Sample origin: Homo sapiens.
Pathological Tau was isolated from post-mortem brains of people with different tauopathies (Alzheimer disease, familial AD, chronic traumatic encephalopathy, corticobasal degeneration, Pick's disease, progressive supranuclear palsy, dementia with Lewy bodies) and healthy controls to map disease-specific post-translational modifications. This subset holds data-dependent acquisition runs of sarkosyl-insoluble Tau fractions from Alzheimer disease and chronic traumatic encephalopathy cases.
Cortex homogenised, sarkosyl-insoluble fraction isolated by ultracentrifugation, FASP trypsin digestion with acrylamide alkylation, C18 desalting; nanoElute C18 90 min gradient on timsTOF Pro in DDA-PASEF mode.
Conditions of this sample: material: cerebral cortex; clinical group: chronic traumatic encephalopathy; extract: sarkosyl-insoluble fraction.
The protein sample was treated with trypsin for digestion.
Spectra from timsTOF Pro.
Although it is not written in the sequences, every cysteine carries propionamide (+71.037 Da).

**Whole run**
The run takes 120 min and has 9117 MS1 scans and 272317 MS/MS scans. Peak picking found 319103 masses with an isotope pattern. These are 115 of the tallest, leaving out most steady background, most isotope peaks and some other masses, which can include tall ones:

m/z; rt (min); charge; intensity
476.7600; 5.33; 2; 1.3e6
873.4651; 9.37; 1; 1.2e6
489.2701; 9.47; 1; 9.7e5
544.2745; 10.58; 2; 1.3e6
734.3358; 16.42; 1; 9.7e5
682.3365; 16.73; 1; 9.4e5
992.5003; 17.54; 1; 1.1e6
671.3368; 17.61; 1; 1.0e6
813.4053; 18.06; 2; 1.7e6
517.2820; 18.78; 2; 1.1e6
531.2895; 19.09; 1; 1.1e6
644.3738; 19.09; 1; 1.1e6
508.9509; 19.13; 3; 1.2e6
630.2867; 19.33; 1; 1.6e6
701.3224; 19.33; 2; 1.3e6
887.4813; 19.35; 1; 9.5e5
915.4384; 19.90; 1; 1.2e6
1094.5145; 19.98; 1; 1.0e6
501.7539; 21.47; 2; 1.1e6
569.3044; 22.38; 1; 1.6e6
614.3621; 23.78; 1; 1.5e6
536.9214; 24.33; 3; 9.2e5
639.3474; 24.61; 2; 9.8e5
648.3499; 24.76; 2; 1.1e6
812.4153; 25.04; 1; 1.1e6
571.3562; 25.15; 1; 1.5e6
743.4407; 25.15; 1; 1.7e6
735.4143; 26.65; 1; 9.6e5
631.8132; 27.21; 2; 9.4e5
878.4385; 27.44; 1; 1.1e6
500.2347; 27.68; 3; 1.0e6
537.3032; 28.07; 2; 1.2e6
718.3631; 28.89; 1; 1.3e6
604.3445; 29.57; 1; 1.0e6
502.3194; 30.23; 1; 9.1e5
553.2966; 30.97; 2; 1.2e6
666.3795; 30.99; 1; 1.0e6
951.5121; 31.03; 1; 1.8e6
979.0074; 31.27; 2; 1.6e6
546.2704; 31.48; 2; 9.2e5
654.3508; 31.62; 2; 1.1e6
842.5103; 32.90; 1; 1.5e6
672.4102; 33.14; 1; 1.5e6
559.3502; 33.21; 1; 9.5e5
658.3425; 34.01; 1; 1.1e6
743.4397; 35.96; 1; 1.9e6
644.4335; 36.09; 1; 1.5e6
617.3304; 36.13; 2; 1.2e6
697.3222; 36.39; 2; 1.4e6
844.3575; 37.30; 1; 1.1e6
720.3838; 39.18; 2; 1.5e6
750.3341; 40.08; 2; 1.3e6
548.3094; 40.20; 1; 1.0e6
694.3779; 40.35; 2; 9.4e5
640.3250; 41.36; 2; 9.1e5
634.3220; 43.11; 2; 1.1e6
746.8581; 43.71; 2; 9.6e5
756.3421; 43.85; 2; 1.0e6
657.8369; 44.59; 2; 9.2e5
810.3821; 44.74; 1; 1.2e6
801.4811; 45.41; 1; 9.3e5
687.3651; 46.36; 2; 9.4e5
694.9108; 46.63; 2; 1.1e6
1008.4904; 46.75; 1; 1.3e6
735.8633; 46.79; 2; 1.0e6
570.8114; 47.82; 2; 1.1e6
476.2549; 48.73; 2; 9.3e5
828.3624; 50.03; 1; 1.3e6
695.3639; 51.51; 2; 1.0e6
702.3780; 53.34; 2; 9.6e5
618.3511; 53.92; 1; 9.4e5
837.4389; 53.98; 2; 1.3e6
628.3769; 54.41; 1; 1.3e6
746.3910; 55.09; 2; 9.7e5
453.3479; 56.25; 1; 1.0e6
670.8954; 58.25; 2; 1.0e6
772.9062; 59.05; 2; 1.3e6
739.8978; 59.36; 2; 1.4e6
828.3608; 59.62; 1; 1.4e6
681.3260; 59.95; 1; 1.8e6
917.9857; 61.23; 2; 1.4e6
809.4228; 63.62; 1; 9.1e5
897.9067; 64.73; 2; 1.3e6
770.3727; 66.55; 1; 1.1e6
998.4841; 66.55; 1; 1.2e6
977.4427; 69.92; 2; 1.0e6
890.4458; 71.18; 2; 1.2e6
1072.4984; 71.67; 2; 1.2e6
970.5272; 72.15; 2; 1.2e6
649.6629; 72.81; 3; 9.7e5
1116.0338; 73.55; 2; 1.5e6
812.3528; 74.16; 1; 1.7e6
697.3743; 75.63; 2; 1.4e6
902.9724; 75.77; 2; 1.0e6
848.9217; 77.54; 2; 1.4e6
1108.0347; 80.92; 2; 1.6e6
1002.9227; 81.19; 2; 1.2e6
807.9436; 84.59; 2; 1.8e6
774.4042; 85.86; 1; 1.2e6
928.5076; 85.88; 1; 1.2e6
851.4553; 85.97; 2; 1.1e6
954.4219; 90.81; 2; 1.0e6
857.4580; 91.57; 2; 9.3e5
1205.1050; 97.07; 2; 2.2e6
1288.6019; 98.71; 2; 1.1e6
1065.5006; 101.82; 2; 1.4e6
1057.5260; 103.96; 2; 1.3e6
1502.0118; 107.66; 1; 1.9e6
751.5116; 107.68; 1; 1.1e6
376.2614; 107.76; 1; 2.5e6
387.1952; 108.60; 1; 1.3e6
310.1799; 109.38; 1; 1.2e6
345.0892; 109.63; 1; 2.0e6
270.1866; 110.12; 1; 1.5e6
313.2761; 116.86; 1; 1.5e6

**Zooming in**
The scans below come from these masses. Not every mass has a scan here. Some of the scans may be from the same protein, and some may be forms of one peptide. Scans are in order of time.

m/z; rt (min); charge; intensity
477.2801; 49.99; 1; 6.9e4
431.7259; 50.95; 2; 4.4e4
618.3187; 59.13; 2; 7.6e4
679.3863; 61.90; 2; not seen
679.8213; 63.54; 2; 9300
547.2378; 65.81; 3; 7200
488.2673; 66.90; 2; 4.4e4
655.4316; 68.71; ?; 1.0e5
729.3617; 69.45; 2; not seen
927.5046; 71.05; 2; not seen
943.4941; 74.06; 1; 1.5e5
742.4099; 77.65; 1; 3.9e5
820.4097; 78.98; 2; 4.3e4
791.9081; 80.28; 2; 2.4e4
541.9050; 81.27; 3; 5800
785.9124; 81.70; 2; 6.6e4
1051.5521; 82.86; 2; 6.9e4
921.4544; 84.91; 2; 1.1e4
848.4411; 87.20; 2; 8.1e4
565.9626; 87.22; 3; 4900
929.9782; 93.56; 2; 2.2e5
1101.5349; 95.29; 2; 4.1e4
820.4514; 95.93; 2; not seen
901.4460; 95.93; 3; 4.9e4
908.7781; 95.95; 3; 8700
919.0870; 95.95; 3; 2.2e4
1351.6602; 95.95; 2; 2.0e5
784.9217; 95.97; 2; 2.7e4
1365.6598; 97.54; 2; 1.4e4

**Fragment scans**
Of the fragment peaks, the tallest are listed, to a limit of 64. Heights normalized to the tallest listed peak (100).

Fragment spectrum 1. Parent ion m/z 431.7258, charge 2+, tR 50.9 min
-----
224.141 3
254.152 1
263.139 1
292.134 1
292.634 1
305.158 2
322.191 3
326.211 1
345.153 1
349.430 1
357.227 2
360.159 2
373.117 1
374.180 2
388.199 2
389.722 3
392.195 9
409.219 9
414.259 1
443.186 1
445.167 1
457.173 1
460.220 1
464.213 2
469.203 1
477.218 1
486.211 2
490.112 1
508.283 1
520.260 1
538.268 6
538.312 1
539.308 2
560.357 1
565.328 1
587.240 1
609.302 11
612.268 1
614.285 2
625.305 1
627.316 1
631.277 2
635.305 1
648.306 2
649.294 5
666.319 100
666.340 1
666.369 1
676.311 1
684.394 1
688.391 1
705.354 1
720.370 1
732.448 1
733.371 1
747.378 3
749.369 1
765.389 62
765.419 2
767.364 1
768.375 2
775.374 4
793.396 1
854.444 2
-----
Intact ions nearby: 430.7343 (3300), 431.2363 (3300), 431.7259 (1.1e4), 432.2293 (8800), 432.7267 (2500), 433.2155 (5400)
Labelled peaks: [(322.191, "y2 +FR"), (409.219, "y3 +S"), (538.268, "y4 +E"), (609.302, "y5 +A"), (305.158, "y5^2+"), (666.319, "y6 +G"), (765.389, "y7 +V"), (254.152, "b3 +PVG"), (392.195, "y3-NH3"), (520.260, "y4-H2O"), (648.306, "y6-H2O"), (649.294, "y6-NH3"), (747.378, "y7-H2O")]
Peptide call: PVGAESFR, probability 99%
Source protein: Gamma-enolase (ENO2, P09104)

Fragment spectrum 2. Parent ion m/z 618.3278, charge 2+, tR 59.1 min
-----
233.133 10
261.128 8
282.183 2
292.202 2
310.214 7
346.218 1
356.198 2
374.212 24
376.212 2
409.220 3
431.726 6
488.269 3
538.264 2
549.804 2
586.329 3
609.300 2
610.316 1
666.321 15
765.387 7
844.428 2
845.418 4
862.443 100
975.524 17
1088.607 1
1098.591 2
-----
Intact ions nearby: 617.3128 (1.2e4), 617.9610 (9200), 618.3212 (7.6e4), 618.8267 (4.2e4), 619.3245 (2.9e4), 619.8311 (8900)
Against scan 1, the neutral mass is about 373.20 Da heavier. Shared peaks include that scan's y3, y4, y5, y6 and y7.
Labelled peaks: [(409.220, "y3 +SFR"), (538.264, "y4 +E"), (609.300, "y5 +A"), (666.321, "y6 +G"), (765.387, "y7 +V"), (862.443, "y8 +P"), (431.726, "y8^2+"), (975.524, "y9 +L"), (488.269, "y9^2+"), (1088.607, "y10 +I"), (261.128, "b2 +M[Oxidation]I"), (374.212, "b3 +L"), (844.428, "y8-H2O"), (845.418, "y8-NH3"), (310.214, "b3-CH4SO"), (356.198, "b3-H2O"), (233.133, "a2"), (346.218, "a3"), (586.329, "prec-CH4SO^2+")]
Peptide call: M[Oxidation]ILPVGAESFR, probability 99%
Source protein: Gamma-enolase (ENO2, P09104)

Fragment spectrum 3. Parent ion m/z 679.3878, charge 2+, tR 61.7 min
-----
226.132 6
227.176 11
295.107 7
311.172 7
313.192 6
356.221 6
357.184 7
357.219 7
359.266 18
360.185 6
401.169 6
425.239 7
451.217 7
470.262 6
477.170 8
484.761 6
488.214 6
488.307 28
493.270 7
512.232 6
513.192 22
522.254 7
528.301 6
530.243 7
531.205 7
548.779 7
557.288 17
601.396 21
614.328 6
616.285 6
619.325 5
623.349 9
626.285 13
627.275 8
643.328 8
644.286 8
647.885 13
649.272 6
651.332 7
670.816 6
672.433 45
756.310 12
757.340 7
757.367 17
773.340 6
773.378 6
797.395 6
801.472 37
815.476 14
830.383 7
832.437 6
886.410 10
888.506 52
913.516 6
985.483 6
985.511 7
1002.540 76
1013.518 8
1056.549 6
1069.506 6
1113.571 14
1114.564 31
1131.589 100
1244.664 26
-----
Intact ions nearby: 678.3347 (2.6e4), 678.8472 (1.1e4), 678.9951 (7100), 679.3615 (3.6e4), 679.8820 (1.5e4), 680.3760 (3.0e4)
Labelled peaks: [(359.266, "y3 +LVK"), (488.307, "y4 +E"), (601.396, "y5 +L"), (672.433, "y6 +A"), (801.472, "y7 +E"), (888.506, "y8 +S"), (1002.540, "y9 +N"), (1131.589, "y10 +E"), (1244.664, "y11 +L"), (227.176, "b2 +IL"), (356.221, "b3 +E"), (470.262, "b4 +N"), (557.288, "b5 +S"), (757.367, "b7 +EA"), (985.511, "y9-NH3"), (493.270, "y9-NH3^2+"), (1113.571, "y10-H2O"), (1114.564, "y10-NH3"), (614.328, "y11-NH3^2+")]
Peptide call: ILENSEALELVK, probability 99%
Source protein: Gamma-enolase (ENO2, P09104)

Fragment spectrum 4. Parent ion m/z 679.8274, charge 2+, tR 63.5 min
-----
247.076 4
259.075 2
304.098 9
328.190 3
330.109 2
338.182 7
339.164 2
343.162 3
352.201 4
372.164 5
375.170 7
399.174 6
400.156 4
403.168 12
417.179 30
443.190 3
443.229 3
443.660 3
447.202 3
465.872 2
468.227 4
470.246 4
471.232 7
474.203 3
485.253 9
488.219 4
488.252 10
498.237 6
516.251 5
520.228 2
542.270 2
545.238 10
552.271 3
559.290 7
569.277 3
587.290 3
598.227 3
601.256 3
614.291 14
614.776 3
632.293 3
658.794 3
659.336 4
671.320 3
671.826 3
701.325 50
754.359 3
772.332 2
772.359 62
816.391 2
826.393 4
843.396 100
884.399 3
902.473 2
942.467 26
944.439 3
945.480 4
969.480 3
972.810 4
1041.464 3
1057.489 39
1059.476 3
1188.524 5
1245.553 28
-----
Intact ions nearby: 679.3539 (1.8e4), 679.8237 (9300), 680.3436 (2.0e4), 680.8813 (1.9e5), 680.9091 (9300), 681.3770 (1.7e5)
Labelled peaks: [(338.182, "y2 +YR"), (485.253, "y3 +F"), (614.291, "y4 +E"), (701.325, "y5 +S"), (772.359, "y6 +A"), (843.396, "y7 +A"), (942.467, "y8 +V"), (1057.489, "y9 +D"), (1188.524, "y10 +M"), (1245.553, "y11 +G"), (417.179, "b4"), (516.251, "b5 +V"), (587.290, "b6 +A"), (468.227, "y3-NH3"), (754.359, "y6-H2O"), (614.776, "y11-NH3^2+"), (399.174, "b4-H2O"), (498.237, "b5-H2O"), (569.277, "b6-H2O"), (488.252, "a5"), (559.290, "a6"), (247.076, "int MD"), (304.098, "int GMD")]
Peptide call: IGMDVAASEFYR, probability 99%
Source protein: Gamma-enolase (ENO2, P09104) (or a close relative)

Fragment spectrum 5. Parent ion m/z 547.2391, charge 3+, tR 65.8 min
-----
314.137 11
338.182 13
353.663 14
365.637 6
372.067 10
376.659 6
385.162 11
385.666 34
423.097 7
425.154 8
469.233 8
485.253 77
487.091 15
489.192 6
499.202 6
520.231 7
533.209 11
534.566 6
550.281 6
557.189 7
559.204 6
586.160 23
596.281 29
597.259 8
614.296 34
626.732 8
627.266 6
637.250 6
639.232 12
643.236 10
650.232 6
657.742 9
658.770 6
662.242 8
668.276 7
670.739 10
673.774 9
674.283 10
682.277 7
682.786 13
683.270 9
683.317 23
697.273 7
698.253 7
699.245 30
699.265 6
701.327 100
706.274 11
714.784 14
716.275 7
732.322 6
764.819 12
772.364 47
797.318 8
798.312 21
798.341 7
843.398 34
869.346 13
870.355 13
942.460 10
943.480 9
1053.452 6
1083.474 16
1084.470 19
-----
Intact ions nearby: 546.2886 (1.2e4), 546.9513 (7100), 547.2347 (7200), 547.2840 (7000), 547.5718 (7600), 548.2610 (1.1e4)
Compared with scan 4, this peptide measures about 281.06 Da heavier. Recurring here: that scan's y2, y3, y4, y5, y6, y7 and y8. Moved by the same mass: that scan's b5 to 797.318 (b7 here).
Labelled peaks: [(338.182, "y2 +YR"), (485.253, "y3 +F"), (614.296, "y4 +E"), (701.327, "y5 +S"), (772.364, "y6 +A"), (843.398, "y7 +A"), (942.460, "y8 +V"), (657.742, "y11^2+ +GM[Oxidation]D[Cation:Fe]"), (698.253, "b6"), (797.318, "b7 +V"), (596.281, "y4-H2O"), (597.259, "y4-NH3"), (683.317, "y5-H2O")]
Peptide call: IVIGM[Oxidation]DVAASEFYR, carrying an iron(III) ion in place of three protons (+52.911 Da) at an undetermined site, probability 90%
Source protein: Gamma-enolase (ENO2, P09104)

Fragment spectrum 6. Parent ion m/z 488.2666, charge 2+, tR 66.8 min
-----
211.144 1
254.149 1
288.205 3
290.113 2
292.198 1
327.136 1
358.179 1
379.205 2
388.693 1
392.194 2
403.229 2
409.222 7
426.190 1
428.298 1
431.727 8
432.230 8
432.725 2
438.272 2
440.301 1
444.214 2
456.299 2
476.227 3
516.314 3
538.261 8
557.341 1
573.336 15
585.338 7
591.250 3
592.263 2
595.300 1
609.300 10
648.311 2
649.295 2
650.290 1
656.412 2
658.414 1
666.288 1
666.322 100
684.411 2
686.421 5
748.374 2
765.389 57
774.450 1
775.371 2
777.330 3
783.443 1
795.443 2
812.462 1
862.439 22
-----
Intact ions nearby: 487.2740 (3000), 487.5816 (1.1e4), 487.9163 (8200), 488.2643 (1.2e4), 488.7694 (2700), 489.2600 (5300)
Compared with scan 1, the neutral mass is about 113.08 Da heavier. Shared peaks include that scan's y3, y4, y5, y6 and y7.
Labelled peaks: [(409.222, "y3 +SFR"), (538.261, "y4 +E"), (609.300, "y5 +A"), (666.322, "y6 +G"), (765.389, "y7 +V"), (862.439, "y8 +P"), (431.727, "y8^2+"), (211.144, "b2 +LP"), (438.272, "b5 +VGA"), (392.194, "y3-NH3"), (592.263, "y5-NH3"), (648.311, "y6-H2O"), (649.295, "y6-NH3"), (748.374, "y7-NH3"), (292.198, "b3-H2O"), (254.149, "int PVG"), (432.230, "y8^2+ 13C")]
Peptide call: LPVGAESFR, probability 99%
Source protein: Gamma-enolase (ENO2, P09104)

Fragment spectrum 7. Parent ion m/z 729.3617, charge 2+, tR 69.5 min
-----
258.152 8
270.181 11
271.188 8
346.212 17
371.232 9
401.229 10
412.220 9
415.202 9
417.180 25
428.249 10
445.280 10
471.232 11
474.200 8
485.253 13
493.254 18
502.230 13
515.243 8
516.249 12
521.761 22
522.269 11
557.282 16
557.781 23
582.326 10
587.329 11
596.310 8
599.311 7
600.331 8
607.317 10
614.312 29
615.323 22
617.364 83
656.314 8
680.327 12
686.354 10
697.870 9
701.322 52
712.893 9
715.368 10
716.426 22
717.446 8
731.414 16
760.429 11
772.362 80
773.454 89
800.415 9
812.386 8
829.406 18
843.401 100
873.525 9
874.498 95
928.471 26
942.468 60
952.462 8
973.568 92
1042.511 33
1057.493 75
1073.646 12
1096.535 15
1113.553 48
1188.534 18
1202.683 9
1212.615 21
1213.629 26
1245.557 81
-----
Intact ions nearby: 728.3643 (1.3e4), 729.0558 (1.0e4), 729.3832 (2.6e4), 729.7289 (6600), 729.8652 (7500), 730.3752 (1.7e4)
Relative to scan 4, this peptide measures about 99.07 Da heavier. The peaks in common include scan 4's y3, y5, y6, y7, y8, y9, y10 and y11. Shifted by that mass: scan 4's b4 to 516.249 (b5 here), b5 to 615.323 (b6 here), b6 to 686.354 (b7 here).
Labelled peaks: [(485.253, "y3 +FYR"), (701.322, "y5 +SE"), (772.362, "y6 +A"), (843.401, "y7 +A"), (942.468, "y8 +V"), (1057.493, "y9 +D"), (1188.534, "y10 +M"), (1245.557, "y11 +G"), (270.181, "b3 +VIG"), (516.249, "b5 +MD"), (615.323, "b6 +V"), (686.354, "b7 +A"), (417.180, "int IGMD")]
Peptide call: VIGMDVAASEFYR, probability 99%
Source protein: Gamma-enolase (ENO2, P09104) (or a close relative)

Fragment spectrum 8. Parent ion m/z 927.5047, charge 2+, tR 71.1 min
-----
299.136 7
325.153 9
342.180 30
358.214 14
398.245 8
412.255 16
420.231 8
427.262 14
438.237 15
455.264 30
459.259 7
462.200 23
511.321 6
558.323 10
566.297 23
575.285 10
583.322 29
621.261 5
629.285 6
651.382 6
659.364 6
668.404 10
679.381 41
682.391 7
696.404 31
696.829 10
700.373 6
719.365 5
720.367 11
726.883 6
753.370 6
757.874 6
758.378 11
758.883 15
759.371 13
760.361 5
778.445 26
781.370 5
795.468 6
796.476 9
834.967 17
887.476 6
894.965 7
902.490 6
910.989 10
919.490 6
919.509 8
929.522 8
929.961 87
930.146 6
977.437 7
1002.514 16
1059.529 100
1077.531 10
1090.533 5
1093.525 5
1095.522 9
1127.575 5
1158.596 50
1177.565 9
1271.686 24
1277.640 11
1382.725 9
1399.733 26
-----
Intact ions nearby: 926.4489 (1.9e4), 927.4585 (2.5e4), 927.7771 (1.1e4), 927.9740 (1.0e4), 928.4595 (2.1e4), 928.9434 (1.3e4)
Labelled peaks: [(358.214, "y3 +NPK"), (459.259, "y4 +T"), (558.323, "y5 +V"), (659.364, "y6 +T"), (887.476, "y8 +DL"), (1002.514, "y9 +D"), (1059.529, "y10 +G"), (1158.596, "y11 +V"), (1271.686, "y12 +I"), (1399.733, "y13 +Q"), (700.373, "y13^2+"), (834.967, "y16^2+ +VGI"), (342.180, "b4"), (455.264, "b5 +I"), (583.322, "b6 +Q"), (696.404, "b7 +I"), (795.468, "b8 +V"), (1382.725, "y13-NH3"), (325.153, "b4-NH3"), (438.237, "b5-NH3"), (566.297, "b6-NH3"), (679.381, "b7-NH3"), (778.445, "b8-NH3"), (668.404, "a7"), (412.255, "int GIQI")]
Peptide call: ANVGIQIVGDDLTVTNPK, probability 98%
Source protein: Gamma-enolase (ENO2, P09104)

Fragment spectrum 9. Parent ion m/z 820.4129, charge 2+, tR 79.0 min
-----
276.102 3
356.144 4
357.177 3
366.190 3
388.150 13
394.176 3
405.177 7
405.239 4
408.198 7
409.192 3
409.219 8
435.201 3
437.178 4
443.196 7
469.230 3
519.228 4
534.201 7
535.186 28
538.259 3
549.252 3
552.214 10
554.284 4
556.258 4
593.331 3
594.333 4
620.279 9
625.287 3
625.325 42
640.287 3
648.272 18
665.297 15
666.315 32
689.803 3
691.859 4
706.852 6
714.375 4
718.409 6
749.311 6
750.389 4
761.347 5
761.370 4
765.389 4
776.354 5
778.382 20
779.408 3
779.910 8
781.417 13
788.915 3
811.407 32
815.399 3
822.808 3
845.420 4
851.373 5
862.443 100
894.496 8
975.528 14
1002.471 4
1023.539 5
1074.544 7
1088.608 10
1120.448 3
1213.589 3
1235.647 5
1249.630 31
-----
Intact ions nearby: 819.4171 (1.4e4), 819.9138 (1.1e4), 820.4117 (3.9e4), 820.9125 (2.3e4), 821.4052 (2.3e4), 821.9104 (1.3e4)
Relative to scan 2, this peptide measures about 404.17 Da heavier. Recurring here: scan 2's y3, y4, y6, y7, y8, y9 and y10. Moved by the same mass: scan 2's b2 to 665.297 (b5 here), b3 to 778.382 (b6 here).
Labelled peaks: [(409.219, "y3 +SFR"), (538.259, "y4 +E"), (666.315, "y6 +GA"), (765.389, "y7 +V"), (862.443, "y8 +P"), (975.528, "y9 +L"), (1088.608, "y10 +I"), (1235.647, "y11 +M[Oxidation]"), (691.859, "y12^2+ +F"), (405.177, "b3 +QEF"), (552.214, "b4 +M[Oxidation]"), (665.297, "b5 +I"), (778.382, "b6 +L"), (845.420, "y8-NH3"), (388.150, "b3-NH3"), (534.201, "b4-H2O"), (535.186, "b4-NH3"), (648.272, "b5-NH3"), (761.347, "b6-NH3"), (1213.589, "b11-H2O"), (750.389, "a6"), (811.407, "prec-H2O^2+"), (357.177, "int VGAE"), (408.198, "int FM[Oxidation]I")]
Peptide call: QEFM[Oxidation]ILPVGAESFR, probability 99%
Source protein: Gamma-enolase (ENO2, P09104)

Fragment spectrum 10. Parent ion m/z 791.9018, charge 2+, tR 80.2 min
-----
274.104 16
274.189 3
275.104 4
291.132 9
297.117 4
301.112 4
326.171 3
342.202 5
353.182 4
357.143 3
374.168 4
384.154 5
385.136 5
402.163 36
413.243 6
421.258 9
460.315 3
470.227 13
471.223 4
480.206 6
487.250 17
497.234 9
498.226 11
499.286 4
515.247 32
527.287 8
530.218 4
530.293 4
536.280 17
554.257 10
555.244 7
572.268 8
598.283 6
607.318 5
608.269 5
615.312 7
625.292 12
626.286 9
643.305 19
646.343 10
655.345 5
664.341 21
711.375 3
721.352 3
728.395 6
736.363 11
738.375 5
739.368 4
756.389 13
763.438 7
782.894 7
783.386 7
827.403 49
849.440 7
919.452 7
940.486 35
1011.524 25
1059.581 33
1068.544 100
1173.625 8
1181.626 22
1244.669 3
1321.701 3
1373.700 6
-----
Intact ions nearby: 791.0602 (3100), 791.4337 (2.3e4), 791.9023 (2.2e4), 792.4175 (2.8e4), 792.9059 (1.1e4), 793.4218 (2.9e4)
Labelled peaks: [(274.189, "y2 +VR"), (421.258, "y3 +F"), (536.280, "y4 +D"), (664.341, "y5 +Q"), (827.403, "y6 +Y"), (940.486, "y7 +L"), (1011.524, "y8 +A"), (1068.544, "y9 +G"), (1181.626, "y10 +L"), (655.345, "y11^2+ +Q"), (274.104, "b3 +TGD"), (402.163, "b4 +Q"), (515.247, "b5 +L"), (572.268, "b6 +G"), (643.305, "b7 +A"), (756.389, "b8 +L"), (919.452, "b9 +Y"), (384.154, "b4-H2O"), (385.136, "b4-NH3"), (497.234, "b5-H2O"), (498.226, "b5-NH3"), (554.257, "b6-H2O"), (555.244, "b6-NH3"), (625.292, "b7-H2O"), (626.286, "b7-NH3"), (738.375, "b8-H2O"), (739.368, "b8-NH3"), (374.168, "a4"), (487.250, "a5"), (615.312, "a7"), (728.395, "a8"), (782.894, "prec-H2O^2+"), (783.386, "prec-NH3^2+"), (301.112, "int GDQ")]
Peptide call: TGDQLGALYQDFVR, probability 99%
Source protein: Gamma-enolase (ENO2, P09104)

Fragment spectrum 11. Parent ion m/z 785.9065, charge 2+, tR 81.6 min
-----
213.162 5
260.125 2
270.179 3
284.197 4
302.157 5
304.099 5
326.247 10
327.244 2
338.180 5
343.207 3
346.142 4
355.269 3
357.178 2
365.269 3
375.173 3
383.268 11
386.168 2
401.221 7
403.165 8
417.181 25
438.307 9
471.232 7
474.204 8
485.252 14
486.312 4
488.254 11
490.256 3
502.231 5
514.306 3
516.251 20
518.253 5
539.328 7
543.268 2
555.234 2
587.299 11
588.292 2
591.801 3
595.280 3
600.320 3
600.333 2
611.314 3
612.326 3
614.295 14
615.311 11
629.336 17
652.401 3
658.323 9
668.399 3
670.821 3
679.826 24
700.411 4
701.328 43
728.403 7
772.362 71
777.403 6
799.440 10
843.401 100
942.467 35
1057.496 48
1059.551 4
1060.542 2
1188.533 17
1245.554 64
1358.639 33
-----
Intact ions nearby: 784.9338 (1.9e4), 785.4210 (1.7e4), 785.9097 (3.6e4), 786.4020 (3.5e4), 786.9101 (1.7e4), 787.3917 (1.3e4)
Against scan 7, this peptide measures about 113.09 Da heavier. The peaks in common include that scan's y3, y5, y6, y7, y8, y9, y10 and y11. Shifted by that mass: that scan's b3 to 383.268 (b4 here), b5 to 629.336 (b6 here), b6 to 728.403 (b7 here), b7 to 799.440 (b8 here).
Labelled peaks: [(338.180, "y2 +YR"), (485.252, "y3 +F"), (614.295, "y4 +E"), (701.328, "y5 +S"), (772.362, "y6 +A"), (843.401, "y7 +A"), (942.467, "y8 +V"), (1057.496, "y9 +D"), (1188.533, "y10 +M"), (1245.554, "y11 +G"), (1358.639, "y12 +I"), (679.826, "y12^2+"), (213.162, "b2 +IV"), (326.247, "b3 +I"), (383.268, "b4 +G"), (514.306, "b5 +M"), (629.336, "b6 +D"), (728.403, "b7 +V"), (799.440, "b8 +A"), (670.821, "y12-H2O^2+"), (611.314, "b6-H2O"), (355.269, "a4"), (486.312, "a5"), (700.411, "a7"), (304.099, "int GMD"), (346.142, "int MDV"), (357.178, "int DVAA"), (401.221, "int VIGM"), (403.165, "int GMDV"), (417.181, "int IGMD")]
Peptide call: IVIGMDVAASEFYR, probability 99%
Source protein: Gamma-enolase (ENO2, P09104)

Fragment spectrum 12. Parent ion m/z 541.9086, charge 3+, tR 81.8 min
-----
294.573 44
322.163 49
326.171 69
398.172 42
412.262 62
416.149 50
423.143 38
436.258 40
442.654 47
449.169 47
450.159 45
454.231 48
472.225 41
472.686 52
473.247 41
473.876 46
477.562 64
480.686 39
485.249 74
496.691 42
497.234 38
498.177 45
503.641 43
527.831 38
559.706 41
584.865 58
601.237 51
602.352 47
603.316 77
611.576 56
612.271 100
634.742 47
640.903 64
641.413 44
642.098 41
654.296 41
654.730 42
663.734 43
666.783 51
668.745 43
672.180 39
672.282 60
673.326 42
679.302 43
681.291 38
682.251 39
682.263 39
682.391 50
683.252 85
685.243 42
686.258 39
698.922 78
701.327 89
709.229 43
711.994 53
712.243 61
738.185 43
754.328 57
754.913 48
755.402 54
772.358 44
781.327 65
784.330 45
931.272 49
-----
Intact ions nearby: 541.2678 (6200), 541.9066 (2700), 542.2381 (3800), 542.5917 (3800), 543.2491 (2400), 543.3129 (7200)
Labelled peaks: [(485.249, "y3 +FYR"), (701.327, "y5 +SE"), (772.358, "y6 +A"), (682.251, "b6"), (781.327, "b7 +V")]
Peptide call: IVIGMDVAASEFYR, carrying an iron(III) ion in place of three protons (+52.911 Da) at an undetermined site, probability 40%; or something else, probability 60%
Source protein: Gamma-enolase (ENO2, P09104), if the peptide is right

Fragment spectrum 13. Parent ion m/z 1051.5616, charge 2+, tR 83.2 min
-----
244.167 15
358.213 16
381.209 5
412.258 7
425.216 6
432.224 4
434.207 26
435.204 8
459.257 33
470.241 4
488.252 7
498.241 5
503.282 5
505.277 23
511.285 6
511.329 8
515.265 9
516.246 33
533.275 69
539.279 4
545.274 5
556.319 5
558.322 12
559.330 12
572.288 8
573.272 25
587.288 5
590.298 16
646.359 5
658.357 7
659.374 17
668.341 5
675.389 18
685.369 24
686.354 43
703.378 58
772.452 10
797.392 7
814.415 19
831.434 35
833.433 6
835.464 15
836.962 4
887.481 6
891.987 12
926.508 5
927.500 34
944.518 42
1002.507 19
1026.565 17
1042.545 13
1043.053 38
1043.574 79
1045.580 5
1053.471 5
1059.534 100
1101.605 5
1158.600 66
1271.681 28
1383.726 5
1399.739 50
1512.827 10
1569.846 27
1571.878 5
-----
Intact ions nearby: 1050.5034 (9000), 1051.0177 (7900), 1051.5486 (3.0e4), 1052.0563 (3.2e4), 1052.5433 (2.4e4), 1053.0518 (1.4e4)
Against scan 8, this peptide measures about 248.11 Da heavier. Recurring here: that scan's y5, y6, y8, y9, y10, y11, y12 and y13. Shifted by that mass: scan 8's b4 to 590.298 (b6 here), b5 to 703.378 (b7 here), b6 to 831.434 (b8 here), b7 to 944.518 (b9 here), b8 to 1043.574 (b10 here).
Labelled peaks: [(244.167, "y2 +PK"), (358.213, "y3 +N"), (459.257, "y4 +T"), (558.322, "y5 +V"), (659.374, "y6 +T"), (772.452, "y7 +L"), (887.481, "y8 +D"), (1002.507, "y9 +D"), (1059.534, "y10 +G"), (1158.600, "y11 +V"), (1271.681, "y12 +I"), (1399.739, "y13 +Q"), (1512.827, "y14 +I"), (1569.846, "y15 +G"), (891.987, "y17^2+ +NV"), (927.500, "y18^2+ +A"), (434.207, "b4"), (533.275, "b5 +V"), (590.298, "b6 +G"), (703.378, "b7 +I"), (831.434, "b8 +Q"), (944.518, "b9 +I"), (1043.574, "b10 +V"), (515.265, "b5-H2O"), (516.246, "b5-NH3"), (572.288, "b6-H2O"), (573.272, "b6-NH3"), (685.369, "b7-H2O"), (686.354, "b7-NH3"), (814.415, "b8-NH3"), (926.508, "b9-H2O"), (1026.565, "b10-NH3"), (505.277, "a5"), (1042.545, "prec-H2O^2+"), (1043.053, "prec-NH3^2+"), (412.258, "int GIQI")]
Peptide call: FTANVGIQIVGDDLTVTNPK, probability 99%
Source protein: Gamma-enolase (ENO2, P09104)

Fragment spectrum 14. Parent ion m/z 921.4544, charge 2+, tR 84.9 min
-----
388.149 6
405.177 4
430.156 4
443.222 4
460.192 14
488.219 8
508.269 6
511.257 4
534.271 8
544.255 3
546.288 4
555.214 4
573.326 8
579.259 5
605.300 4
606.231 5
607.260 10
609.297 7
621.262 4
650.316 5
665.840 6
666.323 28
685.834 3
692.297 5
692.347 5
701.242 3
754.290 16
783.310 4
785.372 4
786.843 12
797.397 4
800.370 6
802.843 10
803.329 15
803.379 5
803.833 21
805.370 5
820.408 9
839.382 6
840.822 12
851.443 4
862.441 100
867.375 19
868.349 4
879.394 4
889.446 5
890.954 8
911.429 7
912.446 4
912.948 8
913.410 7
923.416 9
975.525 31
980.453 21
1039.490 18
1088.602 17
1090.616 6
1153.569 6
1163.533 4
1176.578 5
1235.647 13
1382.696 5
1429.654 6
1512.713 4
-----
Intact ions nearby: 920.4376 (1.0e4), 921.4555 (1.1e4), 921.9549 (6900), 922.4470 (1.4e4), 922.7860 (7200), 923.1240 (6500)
Against scan 9, the neutral mass is about 202.08 Da heavier. Shared peaks include scan 9's y6, y8, y9, y10 and y11. Moved by the same mass: that scan's b3 to 607.260 (b5 here), b4 to 754.290 (b6 here), b5 to 867.375 (b7 here), b6 to 980.453 (b8 here).
Labelled peaks: [(609.297, "y5"), (666.323, "y6 +G"), (862.441, "y8 +PV"), (975.525, "y9 +L"), (1088.602, "y10 +I"), (1235.647, "y11 +M[Oxidation]"), (1382.696, "y12 +F"), (820.408, "y14^2+ +QE"), (460.192, "b4"), (607.260, "b5 +F"), (754.290, "b6 +M[Oxidation]"), (867.375, "b7 +I"), (980.453, "b8 +L"), (1176.578, "b10 +PV"), (803.379, "b7-CH4SO"), (579.259, "a5"), (839.382, "a7"), (889.446, "prec-CH4SO^2+"), (912.446, "prec-H2O^2+"), (912.948, "prec-NH3^2+"), (405.177, "int QEF")]
Peptide call: AMQEFM[Oxidation]ILPVGAESFR, probability 99%
Source protein: Gamma-enolase (ENO2, P09104)

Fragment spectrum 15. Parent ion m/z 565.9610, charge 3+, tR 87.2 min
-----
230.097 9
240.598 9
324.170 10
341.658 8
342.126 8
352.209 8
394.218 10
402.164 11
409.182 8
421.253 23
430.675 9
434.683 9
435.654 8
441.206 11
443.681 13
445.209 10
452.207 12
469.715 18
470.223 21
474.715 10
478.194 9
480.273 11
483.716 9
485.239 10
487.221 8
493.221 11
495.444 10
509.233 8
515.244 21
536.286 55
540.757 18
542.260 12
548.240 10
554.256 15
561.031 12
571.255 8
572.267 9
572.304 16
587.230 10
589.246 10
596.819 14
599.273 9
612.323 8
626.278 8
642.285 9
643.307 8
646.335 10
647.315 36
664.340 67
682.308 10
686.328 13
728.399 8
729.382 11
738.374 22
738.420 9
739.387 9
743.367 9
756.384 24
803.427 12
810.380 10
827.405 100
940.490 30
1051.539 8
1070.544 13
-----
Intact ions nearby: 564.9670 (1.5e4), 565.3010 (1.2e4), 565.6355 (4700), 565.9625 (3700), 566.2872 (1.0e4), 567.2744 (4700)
Against scan 10, the neutral mass is about 113.07 Da heavier. Recurring here: that scan's y3, y4, y5, y6 and y7. Moved by the same mass: that scan's b4 to 515.244 (b5 here), b7 to 756.384 (b8 here).
Labelled peaks: [(421.253, "y3 +FVR"), (536.286, "y4 +D"), (664.340, "y5 +Q"), (827.405, "y6 +Y"), (940.490, "y7 +L"), (515.244, "b5"), (756.384, "b8 +LGA"), (646.335, "y5-H2O"), (647.315, "y5-NH3"), (810.380, "y6-NH3"), (1051.539, "y9-NH3"), (738.374, "b8-H2O"), (402.164, "int TGDQ")]
Peptide call: ITGDQLGALYQDFVR, probability 90%
Source protein: Gamma-enolase (ENO2, P09104)

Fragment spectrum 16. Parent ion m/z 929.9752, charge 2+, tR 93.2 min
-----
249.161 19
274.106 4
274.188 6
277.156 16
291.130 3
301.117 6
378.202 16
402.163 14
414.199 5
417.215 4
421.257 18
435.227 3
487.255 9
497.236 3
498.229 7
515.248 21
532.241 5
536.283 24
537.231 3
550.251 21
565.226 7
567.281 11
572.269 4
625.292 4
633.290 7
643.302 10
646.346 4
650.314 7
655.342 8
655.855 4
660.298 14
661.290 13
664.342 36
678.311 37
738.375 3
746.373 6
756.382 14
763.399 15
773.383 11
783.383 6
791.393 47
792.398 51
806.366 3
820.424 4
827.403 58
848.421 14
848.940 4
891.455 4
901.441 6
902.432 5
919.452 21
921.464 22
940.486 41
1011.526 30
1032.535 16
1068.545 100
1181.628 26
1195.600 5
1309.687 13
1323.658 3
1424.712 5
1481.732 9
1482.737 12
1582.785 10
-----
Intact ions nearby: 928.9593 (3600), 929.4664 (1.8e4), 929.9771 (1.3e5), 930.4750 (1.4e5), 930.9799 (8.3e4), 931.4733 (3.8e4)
Relative to scan 15, this peptide measures about 163.07 Da heavier. Recurring here: that scan's y3, y4, y5, y6 and y7. Shifted by that mass: that scan's b5 to 678.311 (b6 here), b8 to 919.452 (b9 here).
Labelled peaks: [(274.188, "y2 +VR"), (421.257, "y3 +F"), (536.283, "y4 +D"), (664.342, "y5 +Q"), (827.403, "y6 +Y"), (940.486, "y7 +L"), (1011.526, "y8 +A"), (1068.545, "y9 +G"), (1181.628, "y10 +L"), (1309.687, "y11 +Q"), (655.342, "y11^2+"), (1424.712, "y12 +D"), (1481.732, "y13 +G"), (1582.785, "y14 +T"), (277.156, "b2 +YI"), (378.202, "b3 +T"), (435.227, "b4 +G"), (550.251, "b5 +D"), (678.311, "b6 +Q"), (791.393, "b7 +L"), (848.421, "b8 +G"), (919.452, "b9 +A"), (1032.535, "b10 +L"), (1195.600, "b11 +Y"), (1323.658, "b12 +Q"), (646.346, "y11-H2O^2+"), (783.383, "y14-NH3^2+"), (417.215, "b4-H2O"), (532.241, "b5-H2O"), (660.298, "b6-H2O"), (661.290, "b6-NH3"), (773.383, "b7-H2O"), (901.441, "b9-H2O"), (902.432, "b9-NH3"), (249.161, "a2"), (650.314, "a6"), (763.399, "a7"), (820.424, "a8"), (891.455, "a9"), (921.464, "prec-NH3^2+"), (301.117, "int GDQ"), (402.163, "int TGDQ"), (414.199, "int GDQL"), (1482.737, "y13 13C")]
Peptide call: YITGDQLGALYQDFVR, probability 99%
Source protein: Gamma-enolase (ENO2, P09104)

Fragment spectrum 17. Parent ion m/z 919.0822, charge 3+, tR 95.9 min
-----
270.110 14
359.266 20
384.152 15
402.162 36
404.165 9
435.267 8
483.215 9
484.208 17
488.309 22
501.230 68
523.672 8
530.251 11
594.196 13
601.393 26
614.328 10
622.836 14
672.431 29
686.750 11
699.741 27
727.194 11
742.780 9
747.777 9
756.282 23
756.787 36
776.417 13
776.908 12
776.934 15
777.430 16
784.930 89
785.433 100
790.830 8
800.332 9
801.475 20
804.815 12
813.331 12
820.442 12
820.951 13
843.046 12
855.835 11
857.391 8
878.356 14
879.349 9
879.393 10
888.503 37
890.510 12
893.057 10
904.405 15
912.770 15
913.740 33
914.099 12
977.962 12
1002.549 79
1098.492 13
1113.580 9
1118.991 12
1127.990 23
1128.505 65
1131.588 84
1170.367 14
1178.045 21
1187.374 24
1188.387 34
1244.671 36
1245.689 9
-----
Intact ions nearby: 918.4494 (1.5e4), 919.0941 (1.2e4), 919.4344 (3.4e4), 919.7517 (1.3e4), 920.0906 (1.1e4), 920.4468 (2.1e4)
Against scan 3, this peptide measures about 1397.46 Da heavier. Recurring here: that scan's y4, y5, y6, y7, y8, y9, y10 and y11.
Labelled peaks: [(359.266, "y3 +LVK"), (488.309, "y4 +E"), (601.393, "y5 +L"), (672.431, "y6 +A"), (801.475, "y7 +E"), (888.503, "y8 +S"), (1002.549, "y9 +N"), (1131.588, "y10 +E"), (1244.671, "y11 +L"), (622.836, "y11^2+"), (784.930, "y14^2+ +PNI"), (820.442, "y15^2+ +A"), (1127.990, "y21^2+"), (402.162, "b4"), (501.230, "b5 +V"), (1187.374, "b12"), (1113.580, "y10-H2O"), (614.328, "y11-NH3^2+"), (776.417, "y14-NH3^2+"), (1118.991, "y21-H2O^2+"), (270.110, "b3-H2O"), (384.152, "b4-H2O"), (483.215, "b5-H2O"), (484.208, "b5-NH3"), (1170.367, "b12-NH3"), (785.433, "y14^2+ 13C"), (1188.387, "b12 13C")]
Peptide call: DATNVGDEGGFAPNILENSEALELVK, carrying an iron(III) ion in place of three protons (+52.911 Da) at an undetermined site, probability 90%
Source protein: Gamma-enolase (ENO2, P09104)

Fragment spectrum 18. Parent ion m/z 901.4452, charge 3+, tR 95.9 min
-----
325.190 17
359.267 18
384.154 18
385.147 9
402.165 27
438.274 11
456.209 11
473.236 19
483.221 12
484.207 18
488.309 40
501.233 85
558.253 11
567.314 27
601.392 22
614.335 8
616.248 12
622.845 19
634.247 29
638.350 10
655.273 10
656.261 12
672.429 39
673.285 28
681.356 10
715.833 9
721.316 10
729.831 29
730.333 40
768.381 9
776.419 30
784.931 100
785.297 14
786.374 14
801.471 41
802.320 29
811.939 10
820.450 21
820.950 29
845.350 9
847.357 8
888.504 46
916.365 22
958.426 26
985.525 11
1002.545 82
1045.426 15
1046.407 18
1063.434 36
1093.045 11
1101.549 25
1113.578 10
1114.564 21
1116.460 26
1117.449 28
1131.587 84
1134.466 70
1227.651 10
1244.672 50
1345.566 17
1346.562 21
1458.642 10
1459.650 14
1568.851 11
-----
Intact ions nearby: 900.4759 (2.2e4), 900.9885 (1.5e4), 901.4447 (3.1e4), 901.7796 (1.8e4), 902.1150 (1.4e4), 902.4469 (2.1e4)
Relative to scan 17, this peptide measures about 52.91 Da lighter. Recurring here: scan 17's y7, y8, y9, y10, y11, y11^2+, y14^2+ and y15^2+. Shifted by that mass, divided by the ion's charge: scan 17's b12 to 1134.466, y21^2+ to 1101.549.
Labelled peaks: [(359.267, "y3 +LVK"), (488.309, "y4 +E"), (601.392, "y5 +L"), (672.429, "y6 +A"), (801.471, "y7 +E"), (888.504, "y8 +S"), (1002.545, "y9 +N"), (1131.587, "y10 +E"), (1244.672, "y11 +L"), (622.845, "y11^2+"), (1568.851, "y14 +PNI"), (784.931, "y14^2+"), (820.450, "y15^2+ +A"), (1101.549, "y21^2+"), (402.165, "b4"), (501.233, "b5 +V"), (558.253, "b6 +G"), (673.285, "b7 +D"), (802.320, "b8 +E"), (916.365, "b10 +GG"), (1063.434, "b11 +F"), (1134.466, "b12 +A"), (1345.566, "b14 +PN"), (1458.642, "b15 +I"), (985.525, "y9-NH3"), (1113.578, "y10-H2O"), (1114.564, "y10-NH3"), (1227.651, "y11-NH3"), (614.335, "y11-NH3^2+"), (776.419, "y14-NH3^2+"), (811.939, "y15-NH3^2+"), (1093.045, "y21-NH3^2+"), (384.154, "b4-H2O"), (483.221, "b5-H2O"), (484.207, "b5-NH3"), (655.273, "b7-H2O"), (656.261, "b7-NH3"), (785.297, "b8-NH3"), (1045.426, "b11-H2O"), (1046.407, "b11-NH3"), (1116.460, "b12-H2O"), (1117.449, "b12-NH3"), (473.236, "a5"), (325.190, "int PNI"), (438.274, "int PNIL"), (567.314, "int PNILE"), (681.356, "int PNILEN"), (820.950, "y15^2+ 13C"), (1346.562, "b14 13C"), (1459.650, "b15 13C")]
Peptide call: DATNVGDEGGFAPNILENSEALELVK, probability 99%
Source protein: Gamma-enolase (ENO2, P09104)

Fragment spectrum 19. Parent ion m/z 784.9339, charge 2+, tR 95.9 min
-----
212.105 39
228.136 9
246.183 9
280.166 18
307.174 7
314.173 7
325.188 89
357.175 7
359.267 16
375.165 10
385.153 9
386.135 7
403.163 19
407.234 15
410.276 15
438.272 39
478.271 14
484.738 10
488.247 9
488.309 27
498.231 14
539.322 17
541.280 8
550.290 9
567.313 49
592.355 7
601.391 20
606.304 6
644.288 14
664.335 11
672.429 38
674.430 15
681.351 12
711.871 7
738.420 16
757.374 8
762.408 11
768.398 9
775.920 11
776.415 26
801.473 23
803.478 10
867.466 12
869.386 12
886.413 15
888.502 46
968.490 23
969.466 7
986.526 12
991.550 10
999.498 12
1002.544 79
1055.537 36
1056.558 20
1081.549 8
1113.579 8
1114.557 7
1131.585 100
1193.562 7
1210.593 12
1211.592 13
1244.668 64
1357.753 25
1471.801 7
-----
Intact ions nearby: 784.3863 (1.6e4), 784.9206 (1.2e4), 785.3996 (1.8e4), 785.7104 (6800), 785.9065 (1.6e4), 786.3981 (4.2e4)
Relative to scan 3, the neutral mass is about 211.09 Da heavier. The peaks in common include that scan's y4, y5, y6, y7, y8, y9, y10 and y11. Shifted by that mass: that scan's b2 to 438.272 (b4 here), b3 to 567.313 (b5 here), b4 to 681.351 (b6 here), b5 to 768.398 (b7 here).
Labelled peaks: [(246.183, "y2 +VK"), (359.267, "y3 +L"), (488.309, "y4 +E"), (601.391, "y5 +L"), (672.429, "y6 +A"), (801.473, "y7 +E"), (888.502, "y8 +S"), (1002.544, "y9 +N"), (1131.585, "y10 +E"), (1244.668, "y11 +L"), (1357.753, "y12 +I"), (1471.801, "y13 +N"), (212.105, "b2 +PN"), (325.188, "b3 +I"), (438.272, "b4 +L"), (567.313, "b5 +E"), (681.351, "b6 +N"), (768.398, "b7 +S"), (1081.549, "b10 +EAL"), (1210.593, "b11 +E"), (1113.579, "y10-H2O"), (1114.557, "y10-NH3"), (307.174, "b3-H2O"), (550.290, "b5-NH3"), (664.335, "b6-NH3"), (1193.562, "b11-NH3"), (410.276, "a4"), (539.322, "a5"), (775.920, "prec-H2O^2+"), (776.415, "prec-NH3^2+"), (228.136, "int NI"), (314.173, "int EAL"), (357.175, "int LEN"), (1211.592, "b11 13C")]
Peptide call: PNILENSEALELVK, probability 99%
Source protein: Gamma-enolase (ENO2, P09104)

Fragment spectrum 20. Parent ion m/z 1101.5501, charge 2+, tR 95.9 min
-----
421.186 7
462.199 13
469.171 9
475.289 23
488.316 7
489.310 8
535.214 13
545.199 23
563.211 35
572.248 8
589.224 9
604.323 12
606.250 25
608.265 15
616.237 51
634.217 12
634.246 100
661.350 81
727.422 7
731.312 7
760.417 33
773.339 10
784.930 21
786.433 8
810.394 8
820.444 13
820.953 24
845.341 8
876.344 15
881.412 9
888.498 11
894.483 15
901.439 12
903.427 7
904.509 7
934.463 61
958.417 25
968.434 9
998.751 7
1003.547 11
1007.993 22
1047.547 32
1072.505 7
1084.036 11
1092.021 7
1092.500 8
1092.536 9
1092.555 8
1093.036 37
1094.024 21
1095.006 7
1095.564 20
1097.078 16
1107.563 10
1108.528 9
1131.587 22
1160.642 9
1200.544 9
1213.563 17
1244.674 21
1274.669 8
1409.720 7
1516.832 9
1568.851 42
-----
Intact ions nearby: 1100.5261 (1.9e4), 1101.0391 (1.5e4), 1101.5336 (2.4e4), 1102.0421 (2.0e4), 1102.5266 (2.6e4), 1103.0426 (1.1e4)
Compared with scan 18, the neutral mass is about 500.23 Da lighter. Recurring here: that scan's y4, y8, y10, y11, y14, y14^2+ and y15^2+. Moved by the same mass: that scan's b11 to 563.211 (b6 here), b12 to 634.246 (b7 here), b14 to 845.341 (b9 here), b15 to 958.417 (b10 here).
Labelled peaks: [(488.316, "y4"), (888.498, "y8"), (1131.587, "y10 +EN"), (1244.674, "y11 +L"), (1568.851, "y14 +PNI"), (784.930, "y14^2+"), (820.444, "y15^2+ +A"), (563.211, "b6"), (634.246, "b7 +A"), (731.312, "b8 +P"), (845.341, "b9 +N"), (958.417, "b10 +I"), (1200.544, "b12 +LE"), (545.199, "b6-H2O"), (616.237, "b7-H2O"), (535.214, "a6"), (606.250, "a7"), (1092.536, "prec-H2O^2+"), (1093.036, "prec-NH3^2+"), (820.953, "y15^2+ 13C")]
Peptide call: GDEGGFAPNILENSEALELVK, probability 90%
Source protein: Gamma-enolase (ENO2, P09104)

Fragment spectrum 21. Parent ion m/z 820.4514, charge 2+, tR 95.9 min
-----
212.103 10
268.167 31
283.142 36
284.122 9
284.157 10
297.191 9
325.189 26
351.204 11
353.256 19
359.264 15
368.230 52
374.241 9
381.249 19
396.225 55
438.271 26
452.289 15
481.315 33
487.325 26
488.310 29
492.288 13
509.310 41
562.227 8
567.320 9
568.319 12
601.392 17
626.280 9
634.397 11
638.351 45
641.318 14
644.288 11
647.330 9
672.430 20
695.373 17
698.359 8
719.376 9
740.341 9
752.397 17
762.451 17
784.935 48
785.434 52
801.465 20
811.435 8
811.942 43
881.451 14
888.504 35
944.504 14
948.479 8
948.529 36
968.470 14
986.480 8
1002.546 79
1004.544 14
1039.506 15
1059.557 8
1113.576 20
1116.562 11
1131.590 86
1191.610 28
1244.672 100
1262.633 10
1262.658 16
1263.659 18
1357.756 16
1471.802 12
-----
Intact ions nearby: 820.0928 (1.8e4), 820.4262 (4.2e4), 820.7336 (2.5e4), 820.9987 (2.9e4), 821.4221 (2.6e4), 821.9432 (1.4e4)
Relative to scan 19, this peptide measures about 71.04 Da heavier. Shared peaks include scan 19's y6, y7, y8, y9, y10, y11, y12 and y13. Shifted by that mass: that scan's b2 to 283.142 (b3 here), b3 to 396.225 (b4 here), b4 to 509.310 (b5 here), b5 to 638.351 (b6 here), b6 to 752.397 (b7 here).
Labelled peaks: [(359.264, "y3 +LVK"), (488.310, "y4 +E"), (601.392, "y5 +L"), (672.430, "y6 +A"), (801.465, "y7 +E"), (888.504, "y8 +S"), (1002.546, "y9 +N"), (1131.590, "y10 +E"), (1244.672, "y11 +L"), (1357.756, "y12 +I"), (1471.802, "y13 +N"), (784.935, "y14^2+ +P"), (283.142, "b3 +APN"), (396.225, "b4 +I"), (509.310, "b5 +L"), (638.351, "b6 +E"), (752.397, "b7 +N"), (968.470, "b9 +SE"), (1039.506, "b10 +A"), (1113.576, "y10-H2O"), (368.230, "a4"), (481.315, "a5"), (811.942, "prec-NH3^2+"), (212.103, "int PN"), (325.189, "int PNI"), (438.271, "int PNIL"), (785.434, "y14^2+ 13C")]
Peptide call: APNILENSEALELVK, probability 99%
Source protein: Gamma-enolase (ENO2, P09104)

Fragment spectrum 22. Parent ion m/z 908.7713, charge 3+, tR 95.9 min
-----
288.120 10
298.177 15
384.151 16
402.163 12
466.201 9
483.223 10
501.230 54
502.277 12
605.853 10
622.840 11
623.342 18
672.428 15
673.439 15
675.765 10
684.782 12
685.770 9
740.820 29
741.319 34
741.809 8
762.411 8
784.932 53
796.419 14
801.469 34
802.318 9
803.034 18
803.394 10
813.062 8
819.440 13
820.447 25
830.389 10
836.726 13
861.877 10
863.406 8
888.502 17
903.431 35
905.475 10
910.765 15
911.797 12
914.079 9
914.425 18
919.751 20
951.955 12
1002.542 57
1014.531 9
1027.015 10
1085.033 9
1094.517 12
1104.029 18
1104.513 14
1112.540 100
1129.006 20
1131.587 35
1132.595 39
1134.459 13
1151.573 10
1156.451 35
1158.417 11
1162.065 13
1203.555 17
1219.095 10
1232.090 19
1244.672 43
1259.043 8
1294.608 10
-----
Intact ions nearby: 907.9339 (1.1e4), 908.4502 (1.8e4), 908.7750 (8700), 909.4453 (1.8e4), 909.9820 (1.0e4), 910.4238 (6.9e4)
Labelled peaks: [(672.428, "y6"), (801.469, "y7 +E"), (888.502, "y8 +S"), (1002.542, "y9 +N"), (1131.587, "y10 +E"), (1244.672, "y11 +L"), (622.840, "y11^2+"), (784.932, "y14^2+ +PNI"), (820.447, "y15^2+ +A"), (1112.540, "y21^2+"), (1162.065, "y22^2+ +V"), (1219.095, "y23^2+ +N"), (813.062, "y23^3+"), (288.120, "b3 +DAT"), (402.163, "b4 +N"), (501.230, "b5 +V"), (1156.451, "b12"), (1104.029, "y21-NH3^2+"), (384.151, "b4-H2O"), (483.223, "b5-H2O"), (1132.595, "y10 13C")]
Peptide call: DATNVGDEGGFAPNILENSEALELVK + a sodium ion in place of a proton (+21.982 Da) (site open), probability 40%; or something else, probability 60%
Source protein: Gamma-enolase (ENO2, P09104), if the peptide is right

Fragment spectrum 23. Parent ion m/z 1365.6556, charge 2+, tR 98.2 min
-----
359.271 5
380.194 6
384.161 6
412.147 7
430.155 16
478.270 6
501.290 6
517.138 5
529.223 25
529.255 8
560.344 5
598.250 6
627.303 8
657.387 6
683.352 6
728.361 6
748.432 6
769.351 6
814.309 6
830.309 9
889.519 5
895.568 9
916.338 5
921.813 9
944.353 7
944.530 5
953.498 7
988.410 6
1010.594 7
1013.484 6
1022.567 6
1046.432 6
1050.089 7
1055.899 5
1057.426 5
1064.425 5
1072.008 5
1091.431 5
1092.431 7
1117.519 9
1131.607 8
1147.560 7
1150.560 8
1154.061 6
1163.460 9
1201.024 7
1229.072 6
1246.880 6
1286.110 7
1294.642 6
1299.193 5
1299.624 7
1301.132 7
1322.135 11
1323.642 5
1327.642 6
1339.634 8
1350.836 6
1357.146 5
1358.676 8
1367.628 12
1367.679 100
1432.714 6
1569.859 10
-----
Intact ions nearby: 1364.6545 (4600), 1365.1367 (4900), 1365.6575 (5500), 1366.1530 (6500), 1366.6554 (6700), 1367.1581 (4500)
Labelled peaks: [(359.271, "y3 +LVK"), (1131.607, "y10"), (430.155, "b4"), (529.223, "b5 +V"), (830.309, "b8 +GDE"), (944.353, "b10 +GG"), (1091.431, "b11 +F"), (412.147, "b4-H2O"), (1357.146, "prec-NH3^2+")]
Peptide call: [Formyl]-DATNVGDEGGFAPNILENSEALELVK, probability 40%; or something else, probability 60%
Source protein: Gamma-enolase (ENO2, P09104), if the peptide is right

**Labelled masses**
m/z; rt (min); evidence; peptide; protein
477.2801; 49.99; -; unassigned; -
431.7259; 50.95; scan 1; PVGAESFR; ENO2
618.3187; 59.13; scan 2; M[Oxidation]ILPVGAESFR; ENO2
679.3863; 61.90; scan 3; ILENSEALELVK; ENO2
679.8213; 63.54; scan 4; IGMDVAASEFYR; ENO2 (or a close relative)
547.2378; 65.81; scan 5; IVIGM[Oxidation]DVAASEFYR + an iron(III) ion in place of three protons (+52.911 Da) (site open); ENO2
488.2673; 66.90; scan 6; LPVGAESFR; ENO2
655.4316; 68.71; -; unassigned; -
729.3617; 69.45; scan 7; VIGMDVAASEFYR; ENO2 (or a close relative)
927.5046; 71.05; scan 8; ANVGIQIVGDDLTVTNPK; ENO2
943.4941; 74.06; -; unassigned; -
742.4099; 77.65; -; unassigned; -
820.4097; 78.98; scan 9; QEFM[Oxidation]ILPVGAESFR; ENO2
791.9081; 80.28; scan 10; TGDQLGALYQDFVR; ENO2
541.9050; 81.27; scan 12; IVIGMDVAASEFYR plus an iron(III) ion in place of three protons (+52.911 Da), site not determined (only a guess); ENO2, if the peptide is right
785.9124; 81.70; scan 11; IVIGMDVAASEFYR; ENO2
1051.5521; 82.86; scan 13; FTANVGIQIVGDDLTVTNPK; ENO2
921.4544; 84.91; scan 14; AMQEFM[Oxidation]ILPVGAESFR; ENO2
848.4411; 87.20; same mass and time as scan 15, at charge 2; ITGDQLGALYQDFVR; ENO2
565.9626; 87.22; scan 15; ITGDQLGALYQDFVR; ENO2
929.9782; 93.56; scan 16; YITGDQLGALYQDFVR; ENO2
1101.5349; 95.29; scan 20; GDEGGFAPNILENSEALELVK; ENO2
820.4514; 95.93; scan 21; APNILENSEALELVK; ENO2
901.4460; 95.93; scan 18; DATNVGDEGGFAPNILENSEALELVK; ENO2
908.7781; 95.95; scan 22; DATNVGDEGGFAPNILENSEALELVK with a sodium ion in place of a proton (+21.982 Da) (unlocalised) (only a guess); ENO2, if the peptide is right
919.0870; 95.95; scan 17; DATNVGDEGGFAPNILENSEALELVK + an iron(III) ion in place of three protons (+52.911 Da) (site open); ENO2
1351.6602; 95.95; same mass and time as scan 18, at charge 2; DATNVGDEGGFAPNILENSEALELVK; ENO2
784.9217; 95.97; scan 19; PNILENSEALELVK; ENO2
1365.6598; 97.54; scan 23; [Formyl]-DATNVGDEGGFAPNILENSEALELVK (only a guess); ENO2, if the peptide is right

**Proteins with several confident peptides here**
- Scans 1, 2, 3, 4, 5, 6, 7, 8, 9, 10, 11, 13, 14, 15, 16, 17, 18, 19, 20 and 21: 18 peptides of Gamma-enolase (ENO2, P09104). These scans cover residues 164-179, 203-228, 240-253, 270-285 and 307-326 of its 434 residues. 2 of the peptides could also come from a close relative. Scans 12, 22 and 23 may belong here too.